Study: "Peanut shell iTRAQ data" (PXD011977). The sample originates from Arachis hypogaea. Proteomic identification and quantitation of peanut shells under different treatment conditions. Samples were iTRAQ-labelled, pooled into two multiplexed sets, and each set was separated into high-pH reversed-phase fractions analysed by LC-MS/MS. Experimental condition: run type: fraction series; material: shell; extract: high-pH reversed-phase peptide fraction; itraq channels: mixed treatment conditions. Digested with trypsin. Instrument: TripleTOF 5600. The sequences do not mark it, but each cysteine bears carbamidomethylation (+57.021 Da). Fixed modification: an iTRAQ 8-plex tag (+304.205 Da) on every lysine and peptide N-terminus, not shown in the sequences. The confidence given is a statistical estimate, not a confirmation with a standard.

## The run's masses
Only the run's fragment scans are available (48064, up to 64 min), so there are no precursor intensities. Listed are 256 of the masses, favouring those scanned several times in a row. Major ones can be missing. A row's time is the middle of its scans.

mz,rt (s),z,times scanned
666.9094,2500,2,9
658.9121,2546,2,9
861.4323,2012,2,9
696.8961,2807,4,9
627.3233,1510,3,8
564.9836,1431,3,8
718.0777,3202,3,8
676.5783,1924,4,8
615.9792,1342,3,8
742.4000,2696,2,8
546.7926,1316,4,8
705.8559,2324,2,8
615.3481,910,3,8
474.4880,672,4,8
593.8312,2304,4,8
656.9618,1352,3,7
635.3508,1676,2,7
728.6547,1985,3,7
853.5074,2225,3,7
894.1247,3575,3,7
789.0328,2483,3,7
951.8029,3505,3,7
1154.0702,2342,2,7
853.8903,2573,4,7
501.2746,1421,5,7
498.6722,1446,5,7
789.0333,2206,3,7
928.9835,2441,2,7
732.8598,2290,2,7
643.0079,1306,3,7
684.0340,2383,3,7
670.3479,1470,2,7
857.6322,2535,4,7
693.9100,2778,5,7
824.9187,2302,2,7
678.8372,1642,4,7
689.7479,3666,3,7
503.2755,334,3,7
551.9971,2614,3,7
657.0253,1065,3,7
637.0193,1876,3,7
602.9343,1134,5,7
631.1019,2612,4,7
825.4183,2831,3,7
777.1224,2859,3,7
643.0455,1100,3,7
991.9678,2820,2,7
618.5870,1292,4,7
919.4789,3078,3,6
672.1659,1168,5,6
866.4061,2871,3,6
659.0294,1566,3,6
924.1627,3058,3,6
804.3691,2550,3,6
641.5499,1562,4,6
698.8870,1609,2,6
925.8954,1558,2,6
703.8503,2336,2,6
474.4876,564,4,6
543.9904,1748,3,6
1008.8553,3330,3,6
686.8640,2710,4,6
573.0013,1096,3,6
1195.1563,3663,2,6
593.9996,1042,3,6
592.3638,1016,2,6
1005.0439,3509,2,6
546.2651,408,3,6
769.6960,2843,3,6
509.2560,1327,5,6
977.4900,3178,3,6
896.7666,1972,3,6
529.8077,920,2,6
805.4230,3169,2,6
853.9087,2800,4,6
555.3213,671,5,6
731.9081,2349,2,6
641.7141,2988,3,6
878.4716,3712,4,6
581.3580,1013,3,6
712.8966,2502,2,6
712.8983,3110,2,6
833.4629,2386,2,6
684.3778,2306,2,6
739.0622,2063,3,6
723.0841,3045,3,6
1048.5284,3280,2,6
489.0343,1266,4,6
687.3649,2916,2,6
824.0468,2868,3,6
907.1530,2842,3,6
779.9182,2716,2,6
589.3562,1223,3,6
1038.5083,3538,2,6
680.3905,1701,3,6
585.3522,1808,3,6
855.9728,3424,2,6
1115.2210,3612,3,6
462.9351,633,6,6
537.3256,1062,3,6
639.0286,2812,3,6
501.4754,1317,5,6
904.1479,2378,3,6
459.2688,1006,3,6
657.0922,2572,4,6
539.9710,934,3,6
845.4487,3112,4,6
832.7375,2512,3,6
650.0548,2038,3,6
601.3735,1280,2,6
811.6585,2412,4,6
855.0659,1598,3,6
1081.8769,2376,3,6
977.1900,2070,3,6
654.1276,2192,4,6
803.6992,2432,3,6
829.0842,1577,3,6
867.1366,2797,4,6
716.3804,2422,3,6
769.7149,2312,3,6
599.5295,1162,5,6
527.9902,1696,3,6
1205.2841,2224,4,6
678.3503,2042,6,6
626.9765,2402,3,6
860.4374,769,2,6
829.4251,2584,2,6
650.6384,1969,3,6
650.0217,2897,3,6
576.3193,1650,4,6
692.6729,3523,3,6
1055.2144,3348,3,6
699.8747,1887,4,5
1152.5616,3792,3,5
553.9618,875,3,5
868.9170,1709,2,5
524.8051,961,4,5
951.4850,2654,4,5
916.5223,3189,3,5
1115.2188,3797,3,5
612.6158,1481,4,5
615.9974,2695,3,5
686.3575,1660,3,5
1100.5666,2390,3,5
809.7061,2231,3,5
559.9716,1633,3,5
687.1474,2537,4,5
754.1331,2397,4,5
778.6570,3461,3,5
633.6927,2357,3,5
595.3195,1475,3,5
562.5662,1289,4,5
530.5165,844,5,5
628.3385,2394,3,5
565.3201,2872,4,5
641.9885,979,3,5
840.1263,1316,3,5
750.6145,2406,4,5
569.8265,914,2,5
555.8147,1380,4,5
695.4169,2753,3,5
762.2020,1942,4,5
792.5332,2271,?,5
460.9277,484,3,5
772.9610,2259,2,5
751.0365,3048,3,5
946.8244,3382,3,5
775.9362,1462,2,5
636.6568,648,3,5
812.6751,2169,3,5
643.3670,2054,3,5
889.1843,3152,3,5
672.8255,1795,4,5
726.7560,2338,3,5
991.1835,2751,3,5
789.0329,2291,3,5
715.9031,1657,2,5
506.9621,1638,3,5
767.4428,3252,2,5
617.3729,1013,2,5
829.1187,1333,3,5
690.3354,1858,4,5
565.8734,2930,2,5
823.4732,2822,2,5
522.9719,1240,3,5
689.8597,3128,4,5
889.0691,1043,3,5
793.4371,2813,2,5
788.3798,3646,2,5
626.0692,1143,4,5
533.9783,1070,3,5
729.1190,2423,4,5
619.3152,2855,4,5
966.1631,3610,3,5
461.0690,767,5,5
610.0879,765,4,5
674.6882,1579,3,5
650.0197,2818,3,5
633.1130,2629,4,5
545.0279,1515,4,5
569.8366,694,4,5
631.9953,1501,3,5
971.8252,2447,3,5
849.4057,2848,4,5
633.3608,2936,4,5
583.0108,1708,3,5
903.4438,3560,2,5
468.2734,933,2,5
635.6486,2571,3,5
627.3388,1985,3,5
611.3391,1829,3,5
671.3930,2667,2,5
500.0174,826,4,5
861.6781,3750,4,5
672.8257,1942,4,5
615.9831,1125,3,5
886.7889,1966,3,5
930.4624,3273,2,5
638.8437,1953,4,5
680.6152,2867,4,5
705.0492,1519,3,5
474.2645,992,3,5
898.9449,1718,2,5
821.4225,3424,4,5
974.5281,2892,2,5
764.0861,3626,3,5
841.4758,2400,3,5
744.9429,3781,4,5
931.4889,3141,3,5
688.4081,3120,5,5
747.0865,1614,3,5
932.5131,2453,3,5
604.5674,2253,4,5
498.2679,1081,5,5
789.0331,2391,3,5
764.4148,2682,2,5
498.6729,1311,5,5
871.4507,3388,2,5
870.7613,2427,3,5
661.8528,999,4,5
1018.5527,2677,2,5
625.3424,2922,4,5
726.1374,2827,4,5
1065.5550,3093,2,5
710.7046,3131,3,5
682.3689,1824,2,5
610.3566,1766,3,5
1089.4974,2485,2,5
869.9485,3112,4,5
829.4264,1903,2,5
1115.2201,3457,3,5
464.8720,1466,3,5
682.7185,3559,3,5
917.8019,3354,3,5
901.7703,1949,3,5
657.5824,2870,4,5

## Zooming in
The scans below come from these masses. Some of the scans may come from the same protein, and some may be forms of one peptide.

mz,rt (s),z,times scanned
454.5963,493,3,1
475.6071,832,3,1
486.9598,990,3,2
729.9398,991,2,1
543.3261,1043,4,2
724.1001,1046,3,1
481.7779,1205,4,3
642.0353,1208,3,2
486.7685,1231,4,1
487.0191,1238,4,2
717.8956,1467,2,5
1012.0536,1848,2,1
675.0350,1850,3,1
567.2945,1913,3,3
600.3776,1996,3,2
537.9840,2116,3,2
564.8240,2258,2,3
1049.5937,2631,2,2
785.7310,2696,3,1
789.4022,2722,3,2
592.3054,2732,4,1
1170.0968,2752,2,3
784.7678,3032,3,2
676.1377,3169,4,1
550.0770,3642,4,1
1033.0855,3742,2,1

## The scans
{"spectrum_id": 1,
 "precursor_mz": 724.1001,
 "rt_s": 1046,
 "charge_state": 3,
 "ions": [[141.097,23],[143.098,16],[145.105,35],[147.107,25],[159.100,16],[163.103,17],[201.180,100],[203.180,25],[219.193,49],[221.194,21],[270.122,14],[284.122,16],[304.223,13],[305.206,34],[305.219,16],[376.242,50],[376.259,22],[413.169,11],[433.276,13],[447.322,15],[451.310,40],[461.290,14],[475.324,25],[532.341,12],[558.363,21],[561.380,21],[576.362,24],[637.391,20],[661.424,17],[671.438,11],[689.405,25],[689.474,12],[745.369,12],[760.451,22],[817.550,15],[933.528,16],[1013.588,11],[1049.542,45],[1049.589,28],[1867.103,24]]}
Top candidate: AVTLKPGEEWK (prob. 99%)
Protein: glucose-6-phosphate 1-epimerase (Ahy_B04g070652, A0A444ZI52)
Peak identities: 284.122 (PGE internal) | 376.242 (b1) | 447.322 (a2) | 451.310 (y1) | 475.324 (b2) | 558.363 (b3-H2O) | 561.380 (b5++) | 576.362 (b3) | 637.391 (y2) | 671.438 (b4-H2O) | 1049.542 (y6)

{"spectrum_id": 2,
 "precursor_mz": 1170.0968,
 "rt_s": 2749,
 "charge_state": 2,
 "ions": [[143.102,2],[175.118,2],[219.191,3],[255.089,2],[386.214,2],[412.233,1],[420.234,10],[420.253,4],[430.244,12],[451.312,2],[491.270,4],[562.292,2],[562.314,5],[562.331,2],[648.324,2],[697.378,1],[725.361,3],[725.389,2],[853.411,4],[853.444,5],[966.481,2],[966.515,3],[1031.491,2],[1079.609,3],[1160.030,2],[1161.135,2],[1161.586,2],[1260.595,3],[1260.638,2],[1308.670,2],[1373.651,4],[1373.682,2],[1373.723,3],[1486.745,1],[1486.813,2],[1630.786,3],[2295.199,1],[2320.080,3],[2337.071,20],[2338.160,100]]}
Top candidate: DAAYQIINDELMLDGTPR (prob. 99%)
Protein: Glutamate decarboxylase (Ahy_A05g022651, A0A445D168)
Peak identities: 175.118 (y1) | 412.233 (y4-H2O) | 420.234 (b1) | 430.244 (y4) | 491.270 (b2) | 562.314 (b3) | 697.378 (a4) | 725.389 (b4) | 853.444 (b5) | 966.515 (b6) | 1079.609 (b7) | 1161.586 (precursor-NH3++) | 1260.595 (y11) | 1308.670 (b9) | 1373.682 (y12) | 1486.745 (y13)

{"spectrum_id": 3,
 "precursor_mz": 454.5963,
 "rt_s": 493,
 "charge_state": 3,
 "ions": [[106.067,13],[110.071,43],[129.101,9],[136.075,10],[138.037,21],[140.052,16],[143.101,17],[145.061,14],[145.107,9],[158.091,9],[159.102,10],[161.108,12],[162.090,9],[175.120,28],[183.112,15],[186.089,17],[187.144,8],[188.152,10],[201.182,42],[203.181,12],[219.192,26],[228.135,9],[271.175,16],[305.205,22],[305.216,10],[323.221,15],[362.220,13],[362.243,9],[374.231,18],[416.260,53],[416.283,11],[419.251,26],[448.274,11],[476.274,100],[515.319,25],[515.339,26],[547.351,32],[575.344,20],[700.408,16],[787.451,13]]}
Top candidate: GGGVSGQVGAIR (prob. 99%)
Protein: V-type proton ATPase subunit S1/VOA1 transmembrane domain-containing protein (Ahy_B03g067646, A0A445A7D3)
Peak identities: 158.091 (y1-NH3) | 175.120 (y1) | 228.135 (VGA internal) | 271.175 (y2-NH3) | 416.260 (y4) | 419.251 (b2) | 448.274 (a3) | 476.274 (b3) | 515.339 (y5) | 547.351 (a4) | 575.344 (b4) | 700.408 (y7) | 787.451 (y8)

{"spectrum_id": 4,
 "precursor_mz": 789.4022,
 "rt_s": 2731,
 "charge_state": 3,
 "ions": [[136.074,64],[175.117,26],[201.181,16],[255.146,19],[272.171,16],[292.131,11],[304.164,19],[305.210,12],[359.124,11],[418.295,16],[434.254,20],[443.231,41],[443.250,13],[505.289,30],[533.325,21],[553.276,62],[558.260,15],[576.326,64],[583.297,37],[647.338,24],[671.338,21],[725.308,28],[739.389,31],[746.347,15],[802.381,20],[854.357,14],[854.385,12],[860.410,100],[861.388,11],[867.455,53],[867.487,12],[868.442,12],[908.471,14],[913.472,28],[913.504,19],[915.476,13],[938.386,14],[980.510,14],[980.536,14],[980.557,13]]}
Top candidate: EAAYQIINDELMLDGNPR (prob. 99%)
Protein: a variant or close relative of Glutamate decarboxylase (Ahy_A05g022651, A0A445D168)
Peak identities: 136.074 (immonium Y) | 175.117 (y1) | 255.146 (y2-NH3) | 272.171 (y2) | 305.210 (intact tag) | 434.254 (b1) | 443.231 (y4) | 505.289 (b2) | 558.260 (y5) | 576.326 (b3) | 671.338 (y6) | 739.389 (b4) | 802.381 (y7) | 867.455 (b5) | 915.476 (y8) | 980.536 (b6)

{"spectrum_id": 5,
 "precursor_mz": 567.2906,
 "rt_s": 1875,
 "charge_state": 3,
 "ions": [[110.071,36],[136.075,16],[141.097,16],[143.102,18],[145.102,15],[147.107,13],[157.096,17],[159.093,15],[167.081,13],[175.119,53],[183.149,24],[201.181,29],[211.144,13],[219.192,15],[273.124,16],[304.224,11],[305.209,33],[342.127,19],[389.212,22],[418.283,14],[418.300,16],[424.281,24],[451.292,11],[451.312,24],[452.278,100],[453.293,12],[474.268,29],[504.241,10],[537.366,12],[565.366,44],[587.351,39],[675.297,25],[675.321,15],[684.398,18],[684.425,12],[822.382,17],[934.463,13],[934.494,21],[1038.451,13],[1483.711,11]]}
Top candidate: FLPSEFGNDVDR (prob. 99%)
Protein: NmrA-like domain-containing protein (Ahy_A07g035517, A0A445CEB3)
Peak identities: 175.119 (y1) | 273.124 (y2-NH3) | 389.212 (y3) | 424.281 (a1) | 452.278 (b1) | 504.241 (y4) | 537.366 (a2) | 565.366 (b2) | 675.297 (y6) | 822.382 (y7) | 1038.451 (y9)

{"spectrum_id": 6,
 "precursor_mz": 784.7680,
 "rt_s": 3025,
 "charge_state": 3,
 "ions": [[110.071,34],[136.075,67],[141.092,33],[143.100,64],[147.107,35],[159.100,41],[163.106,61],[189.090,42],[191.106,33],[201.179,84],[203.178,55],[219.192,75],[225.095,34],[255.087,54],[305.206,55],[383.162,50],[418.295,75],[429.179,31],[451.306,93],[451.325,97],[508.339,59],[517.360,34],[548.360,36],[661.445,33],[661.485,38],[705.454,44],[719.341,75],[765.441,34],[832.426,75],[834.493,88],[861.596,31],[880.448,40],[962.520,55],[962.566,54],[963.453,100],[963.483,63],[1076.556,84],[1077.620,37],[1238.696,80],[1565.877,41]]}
Top candidate: PSDDLMLLVALDEQGK (prob. 90%)
Protein: DUF5110 domain-containing protein (Ahy_Scaffold1g107315, A0A444WVB5)
Peak identities: 451.325 (y1) | 508.339 (y2) | 719.341 (b4) | 765.441 (y4) | 832.426 (b5) | 963.483 (b6) | 1076.556 (b7)

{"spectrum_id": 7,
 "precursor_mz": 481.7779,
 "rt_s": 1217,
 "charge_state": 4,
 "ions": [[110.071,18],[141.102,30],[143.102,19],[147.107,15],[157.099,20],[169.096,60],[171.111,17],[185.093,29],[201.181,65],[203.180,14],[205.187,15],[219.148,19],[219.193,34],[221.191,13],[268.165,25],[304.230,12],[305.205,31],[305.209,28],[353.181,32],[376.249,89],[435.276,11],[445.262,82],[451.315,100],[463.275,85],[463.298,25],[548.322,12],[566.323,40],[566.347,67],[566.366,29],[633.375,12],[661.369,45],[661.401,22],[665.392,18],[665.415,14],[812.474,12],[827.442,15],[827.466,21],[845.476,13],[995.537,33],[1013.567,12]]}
Top candidate: ASPTPSPAVFVDK (prob. 99%)
Protein: Succinate--CoA ligase [ADP-forming] subunit alpha, mitochondrial (Ahy_B05g074385, A0A444YYS4)
Peak identities: 268.165 (PAV internal) | 305.209 (intact tag) | 353.181 (PSPA internal) | 376.249 (b1) | 451.315 (y1) | 463.275 (b2) | 566.347 (y2) | 661.369 (b4) | 665.415 (y3) | 812.474 (y4) | 827.466 (b6-H2O) | 845.476 (b6) | 995.537 (b8-H2O) | 1013.567 (b8)

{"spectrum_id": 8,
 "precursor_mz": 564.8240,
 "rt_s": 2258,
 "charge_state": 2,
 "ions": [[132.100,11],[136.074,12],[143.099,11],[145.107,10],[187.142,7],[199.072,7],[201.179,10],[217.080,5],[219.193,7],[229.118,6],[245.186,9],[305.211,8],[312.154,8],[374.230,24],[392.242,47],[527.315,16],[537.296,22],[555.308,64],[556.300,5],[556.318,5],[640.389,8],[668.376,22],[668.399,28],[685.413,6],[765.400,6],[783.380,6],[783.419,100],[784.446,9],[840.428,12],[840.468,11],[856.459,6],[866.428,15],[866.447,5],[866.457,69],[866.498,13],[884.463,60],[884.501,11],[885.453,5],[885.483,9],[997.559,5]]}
Top candidate: SYLDTII (prob. 99%)
Protein: Desiccation-related protein PCC13-62 (Ahy_B01g055454, A0A445AWA2)
Peak identities: 132.100 (y1) | 136.074 (immonium Y) | 199.072 (DT-H2O internal) | 217.080 (DT internal) | 229.118 (LD internal) | 245.186 (y2) | 305.211 (intact tag) | 392.242 (b1) | 527.315 (a2) | 537.296 (b2-H2O) | 555.308 (b2) | 556.318 (precursor-NH3++) | 640.389 (a3) | 668.399 (b3) | 765.400 (b4-H2O) | 783.419 (b4) | 866.457 (b5-H2O) | 884.463 (b5) | 997.559 (b6)

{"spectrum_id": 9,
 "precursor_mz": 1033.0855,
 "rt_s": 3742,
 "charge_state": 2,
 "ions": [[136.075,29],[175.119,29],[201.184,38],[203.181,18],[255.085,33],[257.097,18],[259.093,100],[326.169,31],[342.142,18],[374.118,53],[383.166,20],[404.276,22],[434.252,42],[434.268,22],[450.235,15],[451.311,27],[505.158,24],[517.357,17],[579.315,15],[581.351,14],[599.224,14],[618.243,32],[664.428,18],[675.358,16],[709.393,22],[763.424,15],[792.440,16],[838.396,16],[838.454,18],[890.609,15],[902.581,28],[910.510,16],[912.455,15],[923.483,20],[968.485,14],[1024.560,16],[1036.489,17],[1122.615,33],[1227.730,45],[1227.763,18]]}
Top candidate: EFQEPLDLALLFIGR (prob. 90%)
Protein: V-type proton ATPase subunit S1/VOA1 transmembrane domain-containing protein (Ahy_B03g067646, A0A445A7D3)
Peak identities: 175.119 (y1) | 434.252 (b1) | 709.393 (b3) | 902.581 (y8) | 1024.560 (precursor-NH3++) | 1227.730 (y11)

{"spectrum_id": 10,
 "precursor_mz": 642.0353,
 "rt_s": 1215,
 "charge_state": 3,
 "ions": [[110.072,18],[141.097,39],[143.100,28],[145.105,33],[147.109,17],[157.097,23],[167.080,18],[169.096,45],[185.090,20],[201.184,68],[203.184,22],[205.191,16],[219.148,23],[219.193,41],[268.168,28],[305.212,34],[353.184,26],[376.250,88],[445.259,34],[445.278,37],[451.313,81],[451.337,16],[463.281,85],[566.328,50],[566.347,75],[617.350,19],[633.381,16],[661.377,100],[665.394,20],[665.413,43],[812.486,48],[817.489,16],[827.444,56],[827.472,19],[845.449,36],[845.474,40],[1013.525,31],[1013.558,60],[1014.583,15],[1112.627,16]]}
The same neutral mass as scan 7, at another charge and at about the same time. Shared peaks include that scan's b2, b4, b6, b8, y1, y2, y3 and y4.
Top candidate: ASPTPSPAVFVDK (prob. 99%)
Protein: Succinate--CoA ligase [ADP-forming] subunit alpha, mitochondrial (Ahy_B05g074385, A0A444YYS4)
Peak identities: 169.096 (PA internal) | 268.168 (PAV internal) | 305.212 (intact tag) | 353.184 (PSPA internal) | 376.250 (b1) | 445.278 (b2-H2O) | 451.313 (y1) | 463.281 (b2) | 566.347 (y2) | 661.377 (b4) | 665.413 (y3) | 812.486 (y4) | 827.444 (b6-H2O) | 845.474 (b6) | 1013.558 (b8) | 1112.627 (b9)

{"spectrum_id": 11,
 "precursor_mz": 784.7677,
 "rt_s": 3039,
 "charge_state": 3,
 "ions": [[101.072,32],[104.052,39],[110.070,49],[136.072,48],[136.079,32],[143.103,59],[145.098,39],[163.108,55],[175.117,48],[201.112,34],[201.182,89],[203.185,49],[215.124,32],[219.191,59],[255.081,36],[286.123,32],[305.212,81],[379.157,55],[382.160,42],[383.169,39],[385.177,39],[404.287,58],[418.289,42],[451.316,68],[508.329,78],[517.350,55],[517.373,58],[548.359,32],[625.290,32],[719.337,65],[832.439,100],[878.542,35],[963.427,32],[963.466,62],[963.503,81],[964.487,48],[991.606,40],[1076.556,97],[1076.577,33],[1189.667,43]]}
The same precursor as scan 6 and at about the same time. Shared peaks include scan 6's b4, b5, b6, b7 and y1.
Top candidate: PSDDLMLLVALDEQGK (prob. 70%)
Protein: DUF5110 domain-containing protein (Ahy_Scaffold1g107315, A0A444WVB5), if the peptide is right
Peak identities: 101.072 (immonium Q) | 104.052 (immonium M) | 305.212 (intact tag) | 451.316 (y1) | 719.337 (b4) | 832.439 (b5) | 963.466 (b6) | 1076.556 (b7) | 1189.667 (b8)

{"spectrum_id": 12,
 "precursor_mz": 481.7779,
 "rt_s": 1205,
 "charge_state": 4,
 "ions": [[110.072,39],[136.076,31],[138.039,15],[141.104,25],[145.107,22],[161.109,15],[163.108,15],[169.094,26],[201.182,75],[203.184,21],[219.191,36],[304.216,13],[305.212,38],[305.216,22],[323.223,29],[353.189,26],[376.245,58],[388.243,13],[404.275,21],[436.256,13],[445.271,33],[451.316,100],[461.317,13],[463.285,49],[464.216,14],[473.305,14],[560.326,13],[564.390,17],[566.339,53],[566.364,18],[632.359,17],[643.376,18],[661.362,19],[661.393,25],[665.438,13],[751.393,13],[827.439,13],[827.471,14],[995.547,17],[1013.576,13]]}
The same precursor as scan 7 and at about the same time. Recurring here: that scan's b1, b2, b8, y1 and y2.
Top candidate: ASPTPSPAVFVDK (prob. 99%)
Protein: Succinate--CoA ligase [ADP-forming] subunit alpha, mitochondrial (Ahy_B05g074385, A0A444YYS4)
Peak identities: 305.212 (intact tag) | 376.245 (b1) | 445.271 (b2-H2O) | 451.316 (y1) | 463.285 (b2) | 560.326 (b3) | 566.339 (y2) | 632.359 (y9++) | 643.376 (b4-H2O) | 661.393 (b4) | 827.471 (b6-H2O) | 995.547 (b8-H2O) | 1013.576 (b8)

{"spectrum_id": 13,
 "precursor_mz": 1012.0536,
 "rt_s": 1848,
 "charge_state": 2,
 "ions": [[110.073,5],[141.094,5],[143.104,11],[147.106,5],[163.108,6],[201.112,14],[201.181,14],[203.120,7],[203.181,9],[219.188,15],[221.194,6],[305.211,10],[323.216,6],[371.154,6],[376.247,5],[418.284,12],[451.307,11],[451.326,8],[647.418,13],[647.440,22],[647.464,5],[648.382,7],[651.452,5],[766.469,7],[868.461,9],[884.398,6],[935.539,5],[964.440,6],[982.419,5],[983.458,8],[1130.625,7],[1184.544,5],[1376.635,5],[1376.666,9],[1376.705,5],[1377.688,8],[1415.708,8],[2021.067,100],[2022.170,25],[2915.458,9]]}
Top candidate: LTEGYYVMDPVK (prob. 90%)
Protein: Glutamate decarboxylase (Ahy_A05g022651, A0A445D168)
Peak identities: 305.211 (intact tag) | 451.326 (y1) | 647.440 (y3) | 648.382 (b3) | 868.461 (b5) | 1130.625 (b7) | 1376.666 (b9)

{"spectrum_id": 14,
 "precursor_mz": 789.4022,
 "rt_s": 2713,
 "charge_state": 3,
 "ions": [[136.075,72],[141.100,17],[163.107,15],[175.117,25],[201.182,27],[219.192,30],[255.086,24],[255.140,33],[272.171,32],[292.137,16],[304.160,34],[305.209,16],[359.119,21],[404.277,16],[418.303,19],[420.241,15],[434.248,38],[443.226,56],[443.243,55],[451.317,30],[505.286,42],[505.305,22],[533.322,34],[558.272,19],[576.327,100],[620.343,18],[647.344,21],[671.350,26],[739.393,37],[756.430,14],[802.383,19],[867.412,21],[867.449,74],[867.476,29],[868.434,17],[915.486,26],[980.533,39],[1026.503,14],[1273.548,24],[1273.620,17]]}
Same precursor as scan 4 and at about the same time. The peaks in common include scan 4's b5, b6, y1, y2, y5, y6, y7 and y8.
Top candidate: EAAYQIINDELMLDGNPR (prob. 99%)
Protein: a variant or close relative of Glutamate decarboxylase (Ahy_A05g022651, A0A445D168)
Peak identities: 136.075 (immonium Y) | 175.117 (y1) | 272.171 (y2) | 305.209 (intact tag) | 359.119 (NDE internal) | 434.248 (b1) | 443.243 (y4) | 505.286 (b2) | 558.272 (y5) | 576.327 (b3) | 671.350 (y6) | 739.393 (b4) | 802.383 (y7) | 867.449 (b5) | 915.486 (y8) | 980.533 (b6) | 1026.503 (y9-H2O)

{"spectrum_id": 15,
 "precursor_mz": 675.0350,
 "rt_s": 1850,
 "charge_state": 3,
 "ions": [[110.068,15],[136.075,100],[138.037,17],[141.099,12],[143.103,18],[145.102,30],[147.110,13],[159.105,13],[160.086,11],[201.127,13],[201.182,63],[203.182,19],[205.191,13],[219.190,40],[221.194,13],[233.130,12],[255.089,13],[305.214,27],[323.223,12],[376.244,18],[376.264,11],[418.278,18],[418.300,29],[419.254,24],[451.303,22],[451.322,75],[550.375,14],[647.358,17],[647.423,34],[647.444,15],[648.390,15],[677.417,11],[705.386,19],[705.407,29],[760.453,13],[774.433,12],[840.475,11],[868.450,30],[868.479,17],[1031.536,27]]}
Same neutral mass as scan 13, at another charge and at about the same time. Shared peaks include scan 13's b3, b5, y1 and y3.
Top candidate: LTEGYYVMDPVK (prob. 99%)
Protein: Glutamate decarboxylase (Ahy_A05g022651, A0A445D168)
Peak identities: 136.075 (immonium Y) | 305.214 (intact tag) | 418.300 (b1) | 451.322 (y1) | 647.444 (y3) | 648.390 (b3) | 677.417 (a4) | 705.407 (b4) | 868.479 (b5) | 1031.536 (b6)

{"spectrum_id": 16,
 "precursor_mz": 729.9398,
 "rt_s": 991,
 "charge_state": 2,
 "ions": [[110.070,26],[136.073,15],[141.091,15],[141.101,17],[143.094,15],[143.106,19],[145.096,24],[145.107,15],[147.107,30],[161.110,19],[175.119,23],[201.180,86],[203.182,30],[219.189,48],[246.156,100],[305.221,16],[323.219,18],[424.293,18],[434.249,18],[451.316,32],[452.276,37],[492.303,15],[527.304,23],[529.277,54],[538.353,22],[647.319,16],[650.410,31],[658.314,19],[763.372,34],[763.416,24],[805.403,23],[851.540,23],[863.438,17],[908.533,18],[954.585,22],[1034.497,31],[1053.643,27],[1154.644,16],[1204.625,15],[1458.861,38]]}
Top candidate: FVVEASAK (prob. 90%)
Protein: NmrA-like domain-containing protein (Ahy_A07g035517, A0A445CEB3)
Peak identities: 424.293 (a1) | 451.316 (y1) | 452.276 (b1) | 650.410 (b3) | 908.533 (y6)

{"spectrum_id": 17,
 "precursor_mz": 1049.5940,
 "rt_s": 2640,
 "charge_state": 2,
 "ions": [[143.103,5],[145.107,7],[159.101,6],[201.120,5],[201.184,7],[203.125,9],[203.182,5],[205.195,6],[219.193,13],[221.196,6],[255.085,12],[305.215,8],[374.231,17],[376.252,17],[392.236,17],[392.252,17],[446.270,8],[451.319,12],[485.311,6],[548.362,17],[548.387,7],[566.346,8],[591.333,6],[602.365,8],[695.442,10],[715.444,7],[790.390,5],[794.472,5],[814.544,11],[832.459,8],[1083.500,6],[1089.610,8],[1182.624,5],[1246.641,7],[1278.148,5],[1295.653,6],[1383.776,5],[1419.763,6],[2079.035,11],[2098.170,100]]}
Top candidate: SPIIVFEDVDLDK (prob. 90%)
Protein: aminobutyraldehyde dehydrogenase (Ahy_A01g001790, A0A445EPG6)
Peak identities: 305.215 (intact tag) | 392.252 (b1) | 451.319 (y1) | 566.346 (y2) | 794.472 (y4) | 814.544 (b5) | 1419.763 (b10)

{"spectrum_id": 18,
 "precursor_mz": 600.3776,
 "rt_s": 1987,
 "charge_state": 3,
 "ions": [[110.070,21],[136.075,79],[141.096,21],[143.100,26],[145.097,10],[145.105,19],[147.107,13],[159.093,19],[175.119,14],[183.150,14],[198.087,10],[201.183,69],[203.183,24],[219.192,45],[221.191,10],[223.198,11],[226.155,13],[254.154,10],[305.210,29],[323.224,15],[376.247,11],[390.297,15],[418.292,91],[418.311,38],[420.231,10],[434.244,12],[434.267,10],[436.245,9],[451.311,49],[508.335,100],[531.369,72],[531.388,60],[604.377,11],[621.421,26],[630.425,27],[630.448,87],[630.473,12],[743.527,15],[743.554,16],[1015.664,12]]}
Top candidate: ILVIGGTGYIGK (prob. 95%)
Protein: NmrA-like domain-containing protein (Ahy_A07g035517, A0A445CEB3)
Peak identities: 136.075 (immonium Y) | 305.210 (intact tag) | 390.297 (a1) | 418.292 (b1) | 451.311 (y1) | 508.335 (y2) | 531.388 (b2) | 621.421 (y3) | 630.448 (b3) | 743.527 (b4) | 1015.664 (b8)

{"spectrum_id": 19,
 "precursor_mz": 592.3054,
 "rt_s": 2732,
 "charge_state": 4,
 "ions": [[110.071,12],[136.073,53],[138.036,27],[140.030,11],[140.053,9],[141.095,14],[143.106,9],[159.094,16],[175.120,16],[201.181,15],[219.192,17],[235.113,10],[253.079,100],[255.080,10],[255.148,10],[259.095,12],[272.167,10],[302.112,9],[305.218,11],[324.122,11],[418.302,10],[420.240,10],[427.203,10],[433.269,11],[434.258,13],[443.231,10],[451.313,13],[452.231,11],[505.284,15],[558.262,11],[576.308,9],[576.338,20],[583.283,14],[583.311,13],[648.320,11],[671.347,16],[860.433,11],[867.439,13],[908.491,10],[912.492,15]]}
Same neutral mass as scan 4, in a different charge state and at about the same time. Recurring here: that scan's b2, b3, b5, y1, y2, y4, y5 and y6.
Top candidate: EAAYQIINDELMLDGNPR (prob. 99%)
Protein: a variant or close relative of Glutamate decarboxylase (Ahy_A05g022651, A0A445D168)
Peak identities: 136.073 (immonium Y) | 175.120 (y1) | 255.148 (y2-NH3) | 272.167 (y2) | 434.258 (b1) | 443.231 (y4) | 505.284 (b2) | 558.262 (y5) | 576.338 (b3) | 671.347 (y6) | 867.439 (b5)

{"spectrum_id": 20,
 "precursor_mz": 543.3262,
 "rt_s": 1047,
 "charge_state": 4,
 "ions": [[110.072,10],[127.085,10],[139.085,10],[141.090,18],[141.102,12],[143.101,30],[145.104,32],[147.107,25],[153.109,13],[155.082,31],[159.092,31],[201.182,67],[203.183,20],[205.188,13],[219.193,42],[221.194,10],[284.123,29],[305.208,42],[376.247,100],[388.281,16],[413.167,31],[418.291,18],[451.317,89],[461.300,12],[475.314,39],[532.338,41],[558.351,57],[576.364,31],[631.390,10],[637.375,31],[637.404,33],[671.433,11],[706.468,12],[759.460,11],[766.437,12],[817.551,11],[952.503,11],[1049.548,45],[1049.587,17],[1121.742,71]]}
The same neutral mass as scan 1, at another charge and at about the same time. The peaks in common include scan 1's b1, b2, b3, y1, y2 and y6.
Top candidate: AVTLKPGEEWK (prob. 99%)
Protein: glucose-6-phosphate 1-epimerase (Ahy_B04g070652, A0A444ZI52)
Peak identities: 127.085 (PG-CO internal) | 155.082 (PG internal) | 159.092 (immonium W) | 284.123 (PGE internal) | 376.247 (b1) | 413.167 (PGEE internal) | 451.317 (y1) | 475.314 (b2) | 558.351 (b3-H2O) | 576.364 (b3) | 637.404 (y2) | 671.433 (b4-H2O) | 766.437 (y3) | 952.503 (y5) | 1049.548 (y6) | 1121.742 (b5)

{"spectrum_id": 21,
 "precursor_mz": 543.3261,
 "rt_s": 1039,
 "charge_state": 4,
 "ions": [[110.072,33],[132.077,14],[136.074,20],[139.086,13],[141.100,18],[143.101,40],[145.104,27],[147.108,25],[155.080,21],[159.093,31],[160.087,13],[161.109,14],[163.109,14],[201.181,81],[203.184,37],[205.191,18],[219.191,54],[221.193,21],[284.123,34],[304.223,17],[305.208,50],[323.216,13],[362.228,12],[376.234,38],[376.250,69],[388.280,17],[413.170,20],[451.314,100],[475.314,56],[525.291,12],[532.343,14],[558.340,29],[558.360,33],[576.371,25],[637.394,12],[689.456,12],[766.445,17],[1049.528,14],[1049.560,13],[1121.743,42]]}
Same precursor as scan 20 and at about the same time. Recurring here: that scan's b1, b2, b3, b5, y1, y2, y3 and y6.
Top candidate: AVTLKPGEEWK (prob. 99%)
Protein: glucose-6-phosphate 1-epimerase (Ahy_B04g070652, A0A444ZI52)
Peak identities: 159.093 (immonium W) | 284.123 (PGE internal) | 376.250 (b1) | 413.170 (PGEE internal) | 451.314 (y1) | 475.314 (b2) | 525.291 (y6++) | 558.360 (b3-H2O) | 576.371 (b3) | 637.394 (y2) | 689.456 (b4) | 766.445 (y3) | 1049.560 (y6) | 1121.743 (b5)

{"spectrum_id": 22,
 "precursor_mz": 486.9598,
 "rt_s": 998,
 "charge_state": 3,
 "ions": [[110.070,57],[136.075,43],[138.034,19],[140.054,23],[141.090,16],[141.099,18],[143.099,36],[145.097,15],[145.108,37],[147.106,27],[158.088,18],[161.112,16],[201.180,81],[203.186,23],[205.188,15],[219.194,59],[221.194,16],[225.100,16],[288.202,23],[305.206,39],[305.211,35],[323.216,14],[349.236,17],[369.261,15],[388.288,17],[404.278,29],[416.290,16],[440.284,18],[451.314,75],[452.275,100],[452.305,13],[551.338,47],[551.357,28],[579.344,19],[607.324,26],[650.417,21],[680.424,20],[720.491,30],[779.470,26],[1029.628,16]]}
The same neutral mass as scan 16, in a different charge state and at about the same time. The peaks in common include scan 16's b1, b3 and y1.
Top candidate: FVVEASAK (prob. 98%)
Protein: NmrA-like domain-containing protein (Ahy_A07g035517, A0A445CEB3)
Peak identities: 305.211 (intact tag) | 451.314 (y1) | 452.275 (b1) | 551.357 (b2) | 650.417 (b3) | 680.424 (y4) | 779.470 (b4)

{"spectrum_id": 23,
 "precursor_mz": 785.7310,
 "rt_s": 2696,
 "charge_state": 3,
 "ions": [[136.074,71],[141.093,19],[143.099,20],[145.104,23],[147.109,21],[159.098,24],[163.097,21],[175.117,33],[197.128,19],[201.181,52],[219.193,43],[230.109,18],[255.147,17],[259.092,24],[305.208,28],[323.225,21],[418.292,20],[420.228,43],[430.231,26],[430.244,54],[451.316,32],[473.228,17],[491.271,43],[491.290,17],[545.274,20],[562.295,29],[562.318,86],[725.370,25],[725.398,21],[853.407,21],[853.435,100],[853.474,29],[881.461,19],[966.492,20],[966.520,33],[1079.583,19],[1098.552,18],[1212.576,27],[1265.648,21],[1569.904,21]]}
Compared with scan 2, this peptide measures about 15.99 Da heavier. Recurring here: scan 2's b2, b3, b5, b6, y1 and y4.
Top candidate: DAAYQIINDELM(+15.99)LDGTPR (prob. 99%)
Protein: Glutamate decarboxylase (Ahy_A05g022651, A0A445D168)
Peak identities: 136.074 (immonium Y) | 175.117 (y1) | 255.147 (y2-NH3) | 430.244 (y4) | 491.271 (b2) | 545.274 (y5) | 562.318 (b3) | 725.370 (b4) | 853.435 (b5) | 966.520 (b6) | 1079.583 (b7)

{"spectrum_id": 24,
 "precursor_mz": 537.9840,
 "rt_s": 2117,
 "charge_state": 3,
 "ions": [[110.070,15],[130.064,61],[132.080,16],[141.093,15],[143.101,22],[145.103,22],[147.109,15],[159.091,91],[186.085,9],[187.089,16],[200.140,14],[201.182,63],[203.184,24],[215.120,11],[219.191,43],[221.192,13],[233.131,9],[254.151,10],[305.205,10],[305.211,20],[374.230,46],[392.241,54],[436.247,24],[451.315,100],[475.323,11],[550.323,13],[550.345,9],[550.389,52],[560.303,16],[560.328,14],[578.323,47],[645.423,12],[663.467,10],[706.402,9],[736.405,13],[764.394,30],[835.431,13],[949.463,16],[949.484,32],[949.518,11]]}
Top candidate: SWWANLVK (prob. 99%)
Protein: DUF5110 domain-containing protein (Ahy_Scaffold1g107315, A0A444WVB5)
Peak identities: 159.091 (immonium W) | 186.085 (AN internal) | 305.211 (intact tag) | 392.241 (b1) | 451.315 (y1) | 550.323 (a2) | 550.389 (y2) | 560.303 (b2-H2O) | 578.323 (b2) | 663.467 (y3) | 736.405 (a3) | 764.394 (b3) | 835.431 (b4) | 949.484 (b5)

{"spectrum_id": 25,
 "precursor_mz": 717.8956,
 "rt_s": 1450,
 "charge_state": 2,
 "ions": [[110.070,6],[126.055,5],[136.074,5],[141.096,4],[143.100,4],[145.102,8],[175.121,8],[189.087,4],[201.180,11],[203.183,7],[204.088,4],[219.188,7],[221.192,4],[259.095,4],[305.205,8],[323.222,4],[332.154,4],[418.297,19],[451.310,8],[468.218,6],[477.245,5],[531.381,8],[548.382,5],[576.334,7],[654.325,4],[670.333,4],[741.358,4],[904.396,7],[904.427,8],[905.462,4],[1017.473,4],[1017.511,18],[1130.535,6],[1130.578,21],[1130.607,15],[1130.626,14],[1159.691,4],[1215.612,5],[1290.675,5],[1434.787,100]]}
Top candidate: LIYSSAFSSR (prob. 99%)
Protein: Plastid lipid-associated protein/fibrillin conserved domain-containing protein (Ahy_A09g043358, A0A445BI89)
Peak identities: 136.074 (immonium Y) | 175.121 (y1) | 332.154 (y3-NH3) | 418.297 (b1) | 531.381 (b2) | 654.325 (y6) | 741.358 (y7) | 904.427 (y8) | 1017.511 (y9)

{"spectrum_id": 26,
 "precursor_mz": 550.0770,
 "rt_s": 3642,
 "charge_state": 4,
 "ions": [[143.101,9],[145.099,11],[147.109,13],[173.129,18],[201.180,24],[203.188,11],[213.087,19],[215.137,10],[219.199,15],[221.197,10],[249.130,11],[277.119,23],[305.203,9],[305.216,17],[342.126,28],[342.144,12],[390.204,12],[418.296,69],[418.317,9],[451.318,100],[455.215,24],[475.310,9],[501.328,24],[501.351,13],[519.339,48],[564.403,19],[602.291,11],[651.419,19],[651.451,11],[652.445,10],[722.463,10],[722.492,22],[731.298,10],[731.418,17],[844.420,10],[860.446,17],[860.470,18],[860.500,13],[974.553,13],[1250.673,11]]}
Top candidate: LTPDELFELIASIK (prob. 99%)
Protein: Glutamyl-tRNA(Gln) amidotransferase subunit B, chloroplastic/mitochondrial (GATB, A0A445DNI1)
Peak identities: 213.087 (PD internal) | 277.119 (FE internal) | 342.126 (PDE internal) | 390.204 (ELF internal) | 418.296 (b1) | 451.318 (y1) | 455.215 (PDEL internal) | 501.328 (b2-H2O) | 519.339 (b2) | 564.403 (y2) | 722.463 (y4) | 731.418 (b4) | 860.470 (b5)

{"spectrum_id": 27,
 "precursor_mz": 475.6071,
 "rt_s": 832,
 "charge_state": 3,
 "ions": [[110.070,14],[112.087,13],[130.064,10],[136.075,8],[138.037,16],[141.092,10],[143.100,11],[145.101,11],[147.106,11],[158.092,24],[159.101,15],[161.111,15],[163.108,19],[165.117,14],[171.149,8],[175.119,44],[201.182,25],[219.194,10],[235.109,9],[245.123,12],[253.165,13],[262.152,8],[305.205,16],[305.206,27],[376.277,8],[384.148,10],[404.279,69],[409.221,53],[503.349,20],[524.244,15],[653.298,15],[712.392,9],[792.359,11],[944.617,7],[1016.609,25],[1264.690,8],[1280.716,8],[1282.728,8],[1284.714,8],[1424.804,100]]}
Top candidate: VVIREDFSR (prob. 99%)
Protein: Glutamate decarboxylase (Ahy_A05g022651, A0A445D168)
Peak identities: 112.087 (immonium R-NH3) | 158.092 (y1-NH3) | 175.119 (y1) | 235.109 (FS internal) | 245.123 (y2-NH3) | 262.152 (y2) | 404.279 (b1) | 409.221 (y3) | 503.349 (b2) | 524.244 (y4) | 653.298 (y5) | 792.359 (y6-NH3) | 1016.609 (b6)

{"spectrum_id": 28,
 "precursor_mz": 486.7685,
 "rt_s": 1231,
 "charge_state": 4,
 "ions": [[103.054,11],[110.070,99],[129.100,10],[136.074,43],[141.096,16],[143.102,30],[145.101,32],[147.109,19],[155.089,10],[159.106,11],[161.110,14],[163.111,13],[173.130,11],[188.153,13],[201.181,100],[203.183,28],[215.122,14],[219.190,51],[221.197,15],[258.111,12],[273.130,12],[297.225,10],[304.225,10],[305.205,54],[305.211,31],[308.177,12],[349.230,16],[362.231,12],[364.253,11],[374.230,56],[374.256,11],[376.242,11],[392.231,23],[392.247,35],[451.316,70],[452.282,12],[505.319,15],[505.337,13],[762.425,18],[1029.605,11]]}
Top candidate: SLAEGLHYNGFK (prob. 25%)
Protein: DUF5110 domain-containing protein (Ahy_Scaffold1g107315, A0A444WVB5), if the peptide is right
Peak identities: 110.070 (immonium H) | 136.074 (immonium Y) | 258.111 (AEG internal) | 305.211 (intact tag) | 364.253 (a1) | 392.247 (b1) | 451.316 (y1) | 505.337 (b2) | 762.425 (b5)

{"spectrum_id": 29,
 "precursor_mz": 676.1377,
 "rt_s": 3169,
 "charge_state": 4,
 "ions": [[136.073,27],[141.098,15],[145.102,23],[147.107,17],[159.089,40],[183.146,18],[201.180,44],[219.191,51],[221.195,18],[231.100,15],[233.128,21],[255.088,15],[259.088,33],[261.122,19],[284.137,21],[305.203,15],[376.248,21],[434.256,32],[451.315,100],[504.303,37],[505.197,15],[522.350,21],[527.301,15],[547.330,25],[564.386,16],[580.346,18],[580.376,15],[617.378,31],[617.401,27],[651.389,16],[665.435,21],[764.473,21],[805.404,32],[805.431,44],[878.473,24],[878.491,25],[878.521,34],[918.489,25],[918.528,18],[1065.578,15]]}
Top candidate: AAGLFNPIASSVQVTEFTIK (prob. 90%)
Protein: Inositol-1,4,5-trisphosphate 5-phosphatase (Ahy_B07g088630, A0A444YF28)
Peak identities: 376.248 (b1) | 451.315 (y1) | 504.303 (b3) | 617.401 (b4) | 665.435 (y3) | 764.473 (b5) | 878.491 (b6)

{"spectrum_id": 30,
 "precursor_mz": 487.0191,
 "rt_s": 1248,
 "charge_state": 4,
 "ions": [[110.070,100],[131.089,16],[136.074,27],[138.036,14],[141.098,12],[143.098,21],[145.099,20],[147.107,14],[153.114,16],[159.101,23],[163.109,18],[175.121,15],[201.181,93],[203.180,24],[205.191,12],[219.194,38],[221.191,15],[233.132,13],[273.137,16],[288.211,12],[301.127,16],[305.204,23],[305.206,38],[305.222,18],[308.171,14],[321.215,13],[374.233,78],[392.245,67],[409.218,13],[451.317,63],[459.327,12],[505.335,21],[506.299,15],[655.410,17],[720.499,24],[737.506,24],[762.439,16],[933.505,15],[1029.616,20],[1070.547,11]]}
Top candidate: SLAEGLHYN(+0.98)GFK (prob. 95%)
Protein: DUF5110 domain-containing protein (Ahy_Scaffold1g107315, A0A444WVB5)
Peak identities: 110.070 (immonium H) | 136.074 (immonium Y) | 308.171 (GLH internal) | 392.245 (b1) | 451.317 (y1) | 505.335 (b2) | 655.410 (y3) | 762.439 (b5) | 933.505 (y5) | 1070.547 (y6)

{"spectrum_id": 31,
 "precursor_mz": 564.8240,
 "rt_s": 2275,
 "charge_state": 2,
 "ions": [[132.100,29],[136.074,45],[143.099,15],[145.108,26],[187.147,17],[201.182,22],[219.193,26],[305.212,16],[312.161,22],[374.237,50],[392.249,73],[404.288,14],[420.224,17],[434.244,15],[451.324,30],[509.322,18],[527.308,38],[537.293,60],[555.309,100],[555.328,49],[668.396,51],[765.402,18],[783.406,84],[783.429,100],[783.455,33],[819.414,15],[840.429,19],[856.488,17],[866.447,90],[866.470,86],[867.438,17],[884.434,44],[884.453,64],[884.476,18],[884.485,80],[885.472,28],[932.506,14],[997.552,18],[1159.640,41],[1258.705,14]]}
The same precursor as scan 8 and at about the same time. Recurring here: that scan's b1, b2, b3, b4, b5, b6 and y1.
Top candidate: SYLDTII (prob. 98%)
Protein: Desiccation-related protein PCC13-62 (Ahy_B01g055454, A0A445AWA2)
Peak identities: 132.100 (y1) | 136.074 (immonium Y) | 305.212 (intact tag) | 392.249 (b1) | 527.308 (a2) | 537.293 (b2-H2O) | 555.309 (b2) | 668.396 (b3) | 765.402 (b4-H2O) | 783.429 (b4) | 866.447 (b5-H2O) | 884.476 (b5) | 997.552 (b6)

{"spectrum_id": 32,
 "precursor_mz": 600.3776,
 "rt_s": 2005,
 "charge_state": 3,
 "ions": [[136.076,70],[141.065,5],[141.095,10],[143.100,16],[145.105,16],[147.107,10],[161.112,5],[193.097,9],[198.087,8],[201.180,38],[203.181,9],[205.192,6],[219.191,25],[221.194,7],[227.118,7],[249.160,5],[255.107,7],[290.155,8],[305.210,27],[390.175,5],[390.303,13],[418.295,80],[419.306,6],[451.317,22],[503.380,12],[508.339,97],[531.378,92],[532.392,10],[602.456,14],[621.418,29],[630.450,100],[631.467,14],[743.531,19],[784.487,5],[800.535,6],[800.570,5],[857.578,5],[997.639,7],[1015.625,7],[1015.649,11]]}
The same precursor as scan 18 and at about the same time. Recurring here: that scan's b1, b2, b3, b4, b8, y1, y2 and y3.
Top candidate: ILVIGGTGYIGK (prob. 99%)
Protein: NmrA-like domain-containing protein (Ahy_A07g035517, A0A445CEB3)
Peak identities: 136.076 (immonium Y) | 305.210 (intact tag) | 390.303 (a1) | 418.295 (b1) | 451.317 (y1) | 503.380 (a2) | 508.339 (y2) | 531.378 (b2) | 602.456 (a3) | 621.418 (y3) | 630.450 (b3) | 743.531 (b4) | 784.487 (y4) | 857.578 (b6) | 997.639 (b8-H2O) | 1015.649 (b8)

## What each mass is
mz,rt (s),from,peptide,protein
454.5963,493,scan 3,GGGVSGQVGAIR,V-type proton ATPase subunit S1/VOA1 transmembrane domain-containing protein (A0A445A7D3)
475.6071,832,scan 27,VVIREDFSR,Glutamate decarboxylase (A0A445D168)
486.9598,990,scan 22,FVVEASAK,NmrA-like domain-containing protein (A0A445CEB3)
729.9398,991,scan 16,FVVEASAK,NmrA-like domain-containing protein (A0A445CEB3)
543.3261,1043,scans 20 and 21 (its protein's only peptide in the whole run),AVTLKPGEEWK,glucose-6-phosphate 1-epimerase (A0A444ZI52) (rests on one peptide)
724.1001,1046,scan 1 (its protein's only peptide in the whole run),AVTLKPGEEWK,glucose-6-phosphate 1-epimerase (A0A444ZI52) (rests on one peptide)
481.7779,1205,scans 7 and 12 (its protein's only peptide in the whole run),ASPTPSPAVFVDK,"Succinate--CoA ligase [ADP-forming] subunit alpha, mitochondrial (A0A444YYS4) (rests on one peptide)"
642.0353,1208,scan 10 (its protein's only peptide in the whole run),ASPTPSPAVFVDK,"Succinate--CoA ligase [ADP-forming] subunit alpha, mitochondrial (A0A444YYS4) (rests on one peptide)"
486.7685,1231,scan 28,SLAEGLHYNGFK (only a guess),"DUF5110 domain-containing protein (A0A444WVB5), if the peptide is right"
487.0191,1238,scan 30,SLAEGLHYN(+0.98)GFK,DUF5110 domain-containing protein (A0A444WVB5)
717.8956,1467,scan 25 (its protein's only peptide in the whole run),LIYSSAFSSR,Plastid lipid-associated protein/fibrillin conserved domain-containing protein (A0A445BI89) (rests on one peptide)
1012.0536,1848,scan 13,LTEGYYVMDPVK,Glutamate decarboxylase (A0A445D168)
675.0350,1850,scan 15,LTEGYYVMDPVK,Glutamate decarboxylase (A0A445D168)
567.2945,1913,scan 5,FLPSEFGNDVDR,NmrA-like domain-containing protein (A0A445CEB3)
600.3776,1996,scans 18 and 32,ILVIGGTGYIGK,NmrA-like domain-containing protein (A0A445CEB3)
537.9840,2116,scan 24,SWWANLVK,DUF5110 domain-containing protein (A0A444WVB5)
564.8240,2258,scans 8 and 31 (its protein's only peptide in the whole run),SYLDTII,Desiccation-related protein PCC13-62 (A0A445AWA2) (rests on one peptide)
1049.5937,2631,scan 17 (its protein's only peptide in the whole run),SPIIVFEDVDLDK,aminobutyraldehyde dehydrogenase (A0A445EPG6) (rests on one peptide)
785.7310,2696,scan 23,DAAYQIINDELM(+15.99)LDGTPR,Glutamate decarboxylase (A0A445D168)
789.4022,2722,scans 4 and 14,EAAYQIINDELMLDGNPR,a variant or close relative of Glutamate decarboxylase (A0A445D168)
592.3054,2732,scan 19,EAAYQIINDELMLDGNPR,a variant or close relative of Glutamate decarboxylase (A0A445D168)
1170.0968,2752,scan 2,DAAYQIINDELMLDGTPR,Glutamate decarboxylase (A0A445D168)
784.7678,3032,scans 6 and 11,PSDDLMLLVALDEQGK,DUF5110 domain-containing protein (A0A444WVB5)
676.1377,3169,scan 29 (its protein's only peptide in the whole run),AAGLFNPIASSVQVTEFTIK,"Inositol-1,4,5-trisphosphate 5-phosphatase (A0A444YF28) (rests on one peptide)"
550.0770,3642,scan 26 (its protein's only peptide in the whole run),LTPDELFELIASIK,GATB (rests on one peptide)
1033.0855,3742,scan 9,EFQEPLDLALLFIGR,V-type proton ATPase subunit S1/VOA1 transmembrane domain-containing protein (A0A445A7D3)

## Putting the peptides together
- Scans 2, 4, 13, 14, 15, 19, 23 and 27: 4 peptides of Glutamate decarboxylase (Ahy_A05g022651, A0A445D168) or of its close relatives.
- Scans 3 and 9: 2 peptides of V-type proton ATPase subunit S1/VOA1 transmembrane domain-containing protein (Ahy_B03g067646, A0A445A7D3). These scans cover residues 363-374 and 549-563 of its 792 residues.
- Scans 5, 16, 18, 22 and 32: 3 peptides of NmrA-like domain-containing protein (Ahy_A07g035517, A0A445CEB3). These scans cover residues 8-27 and 109-120 of its 539 residues.
- Scans 6, 24 and 30: 3 peptides of DUF5110 domain-containing protein (Ahy_Scaffold1g107315, A0A444WVB5). These scans cover residues 304-315, 372-379 and 667-682 of its 1038 residues. Scans 11 and 28 may belong here too.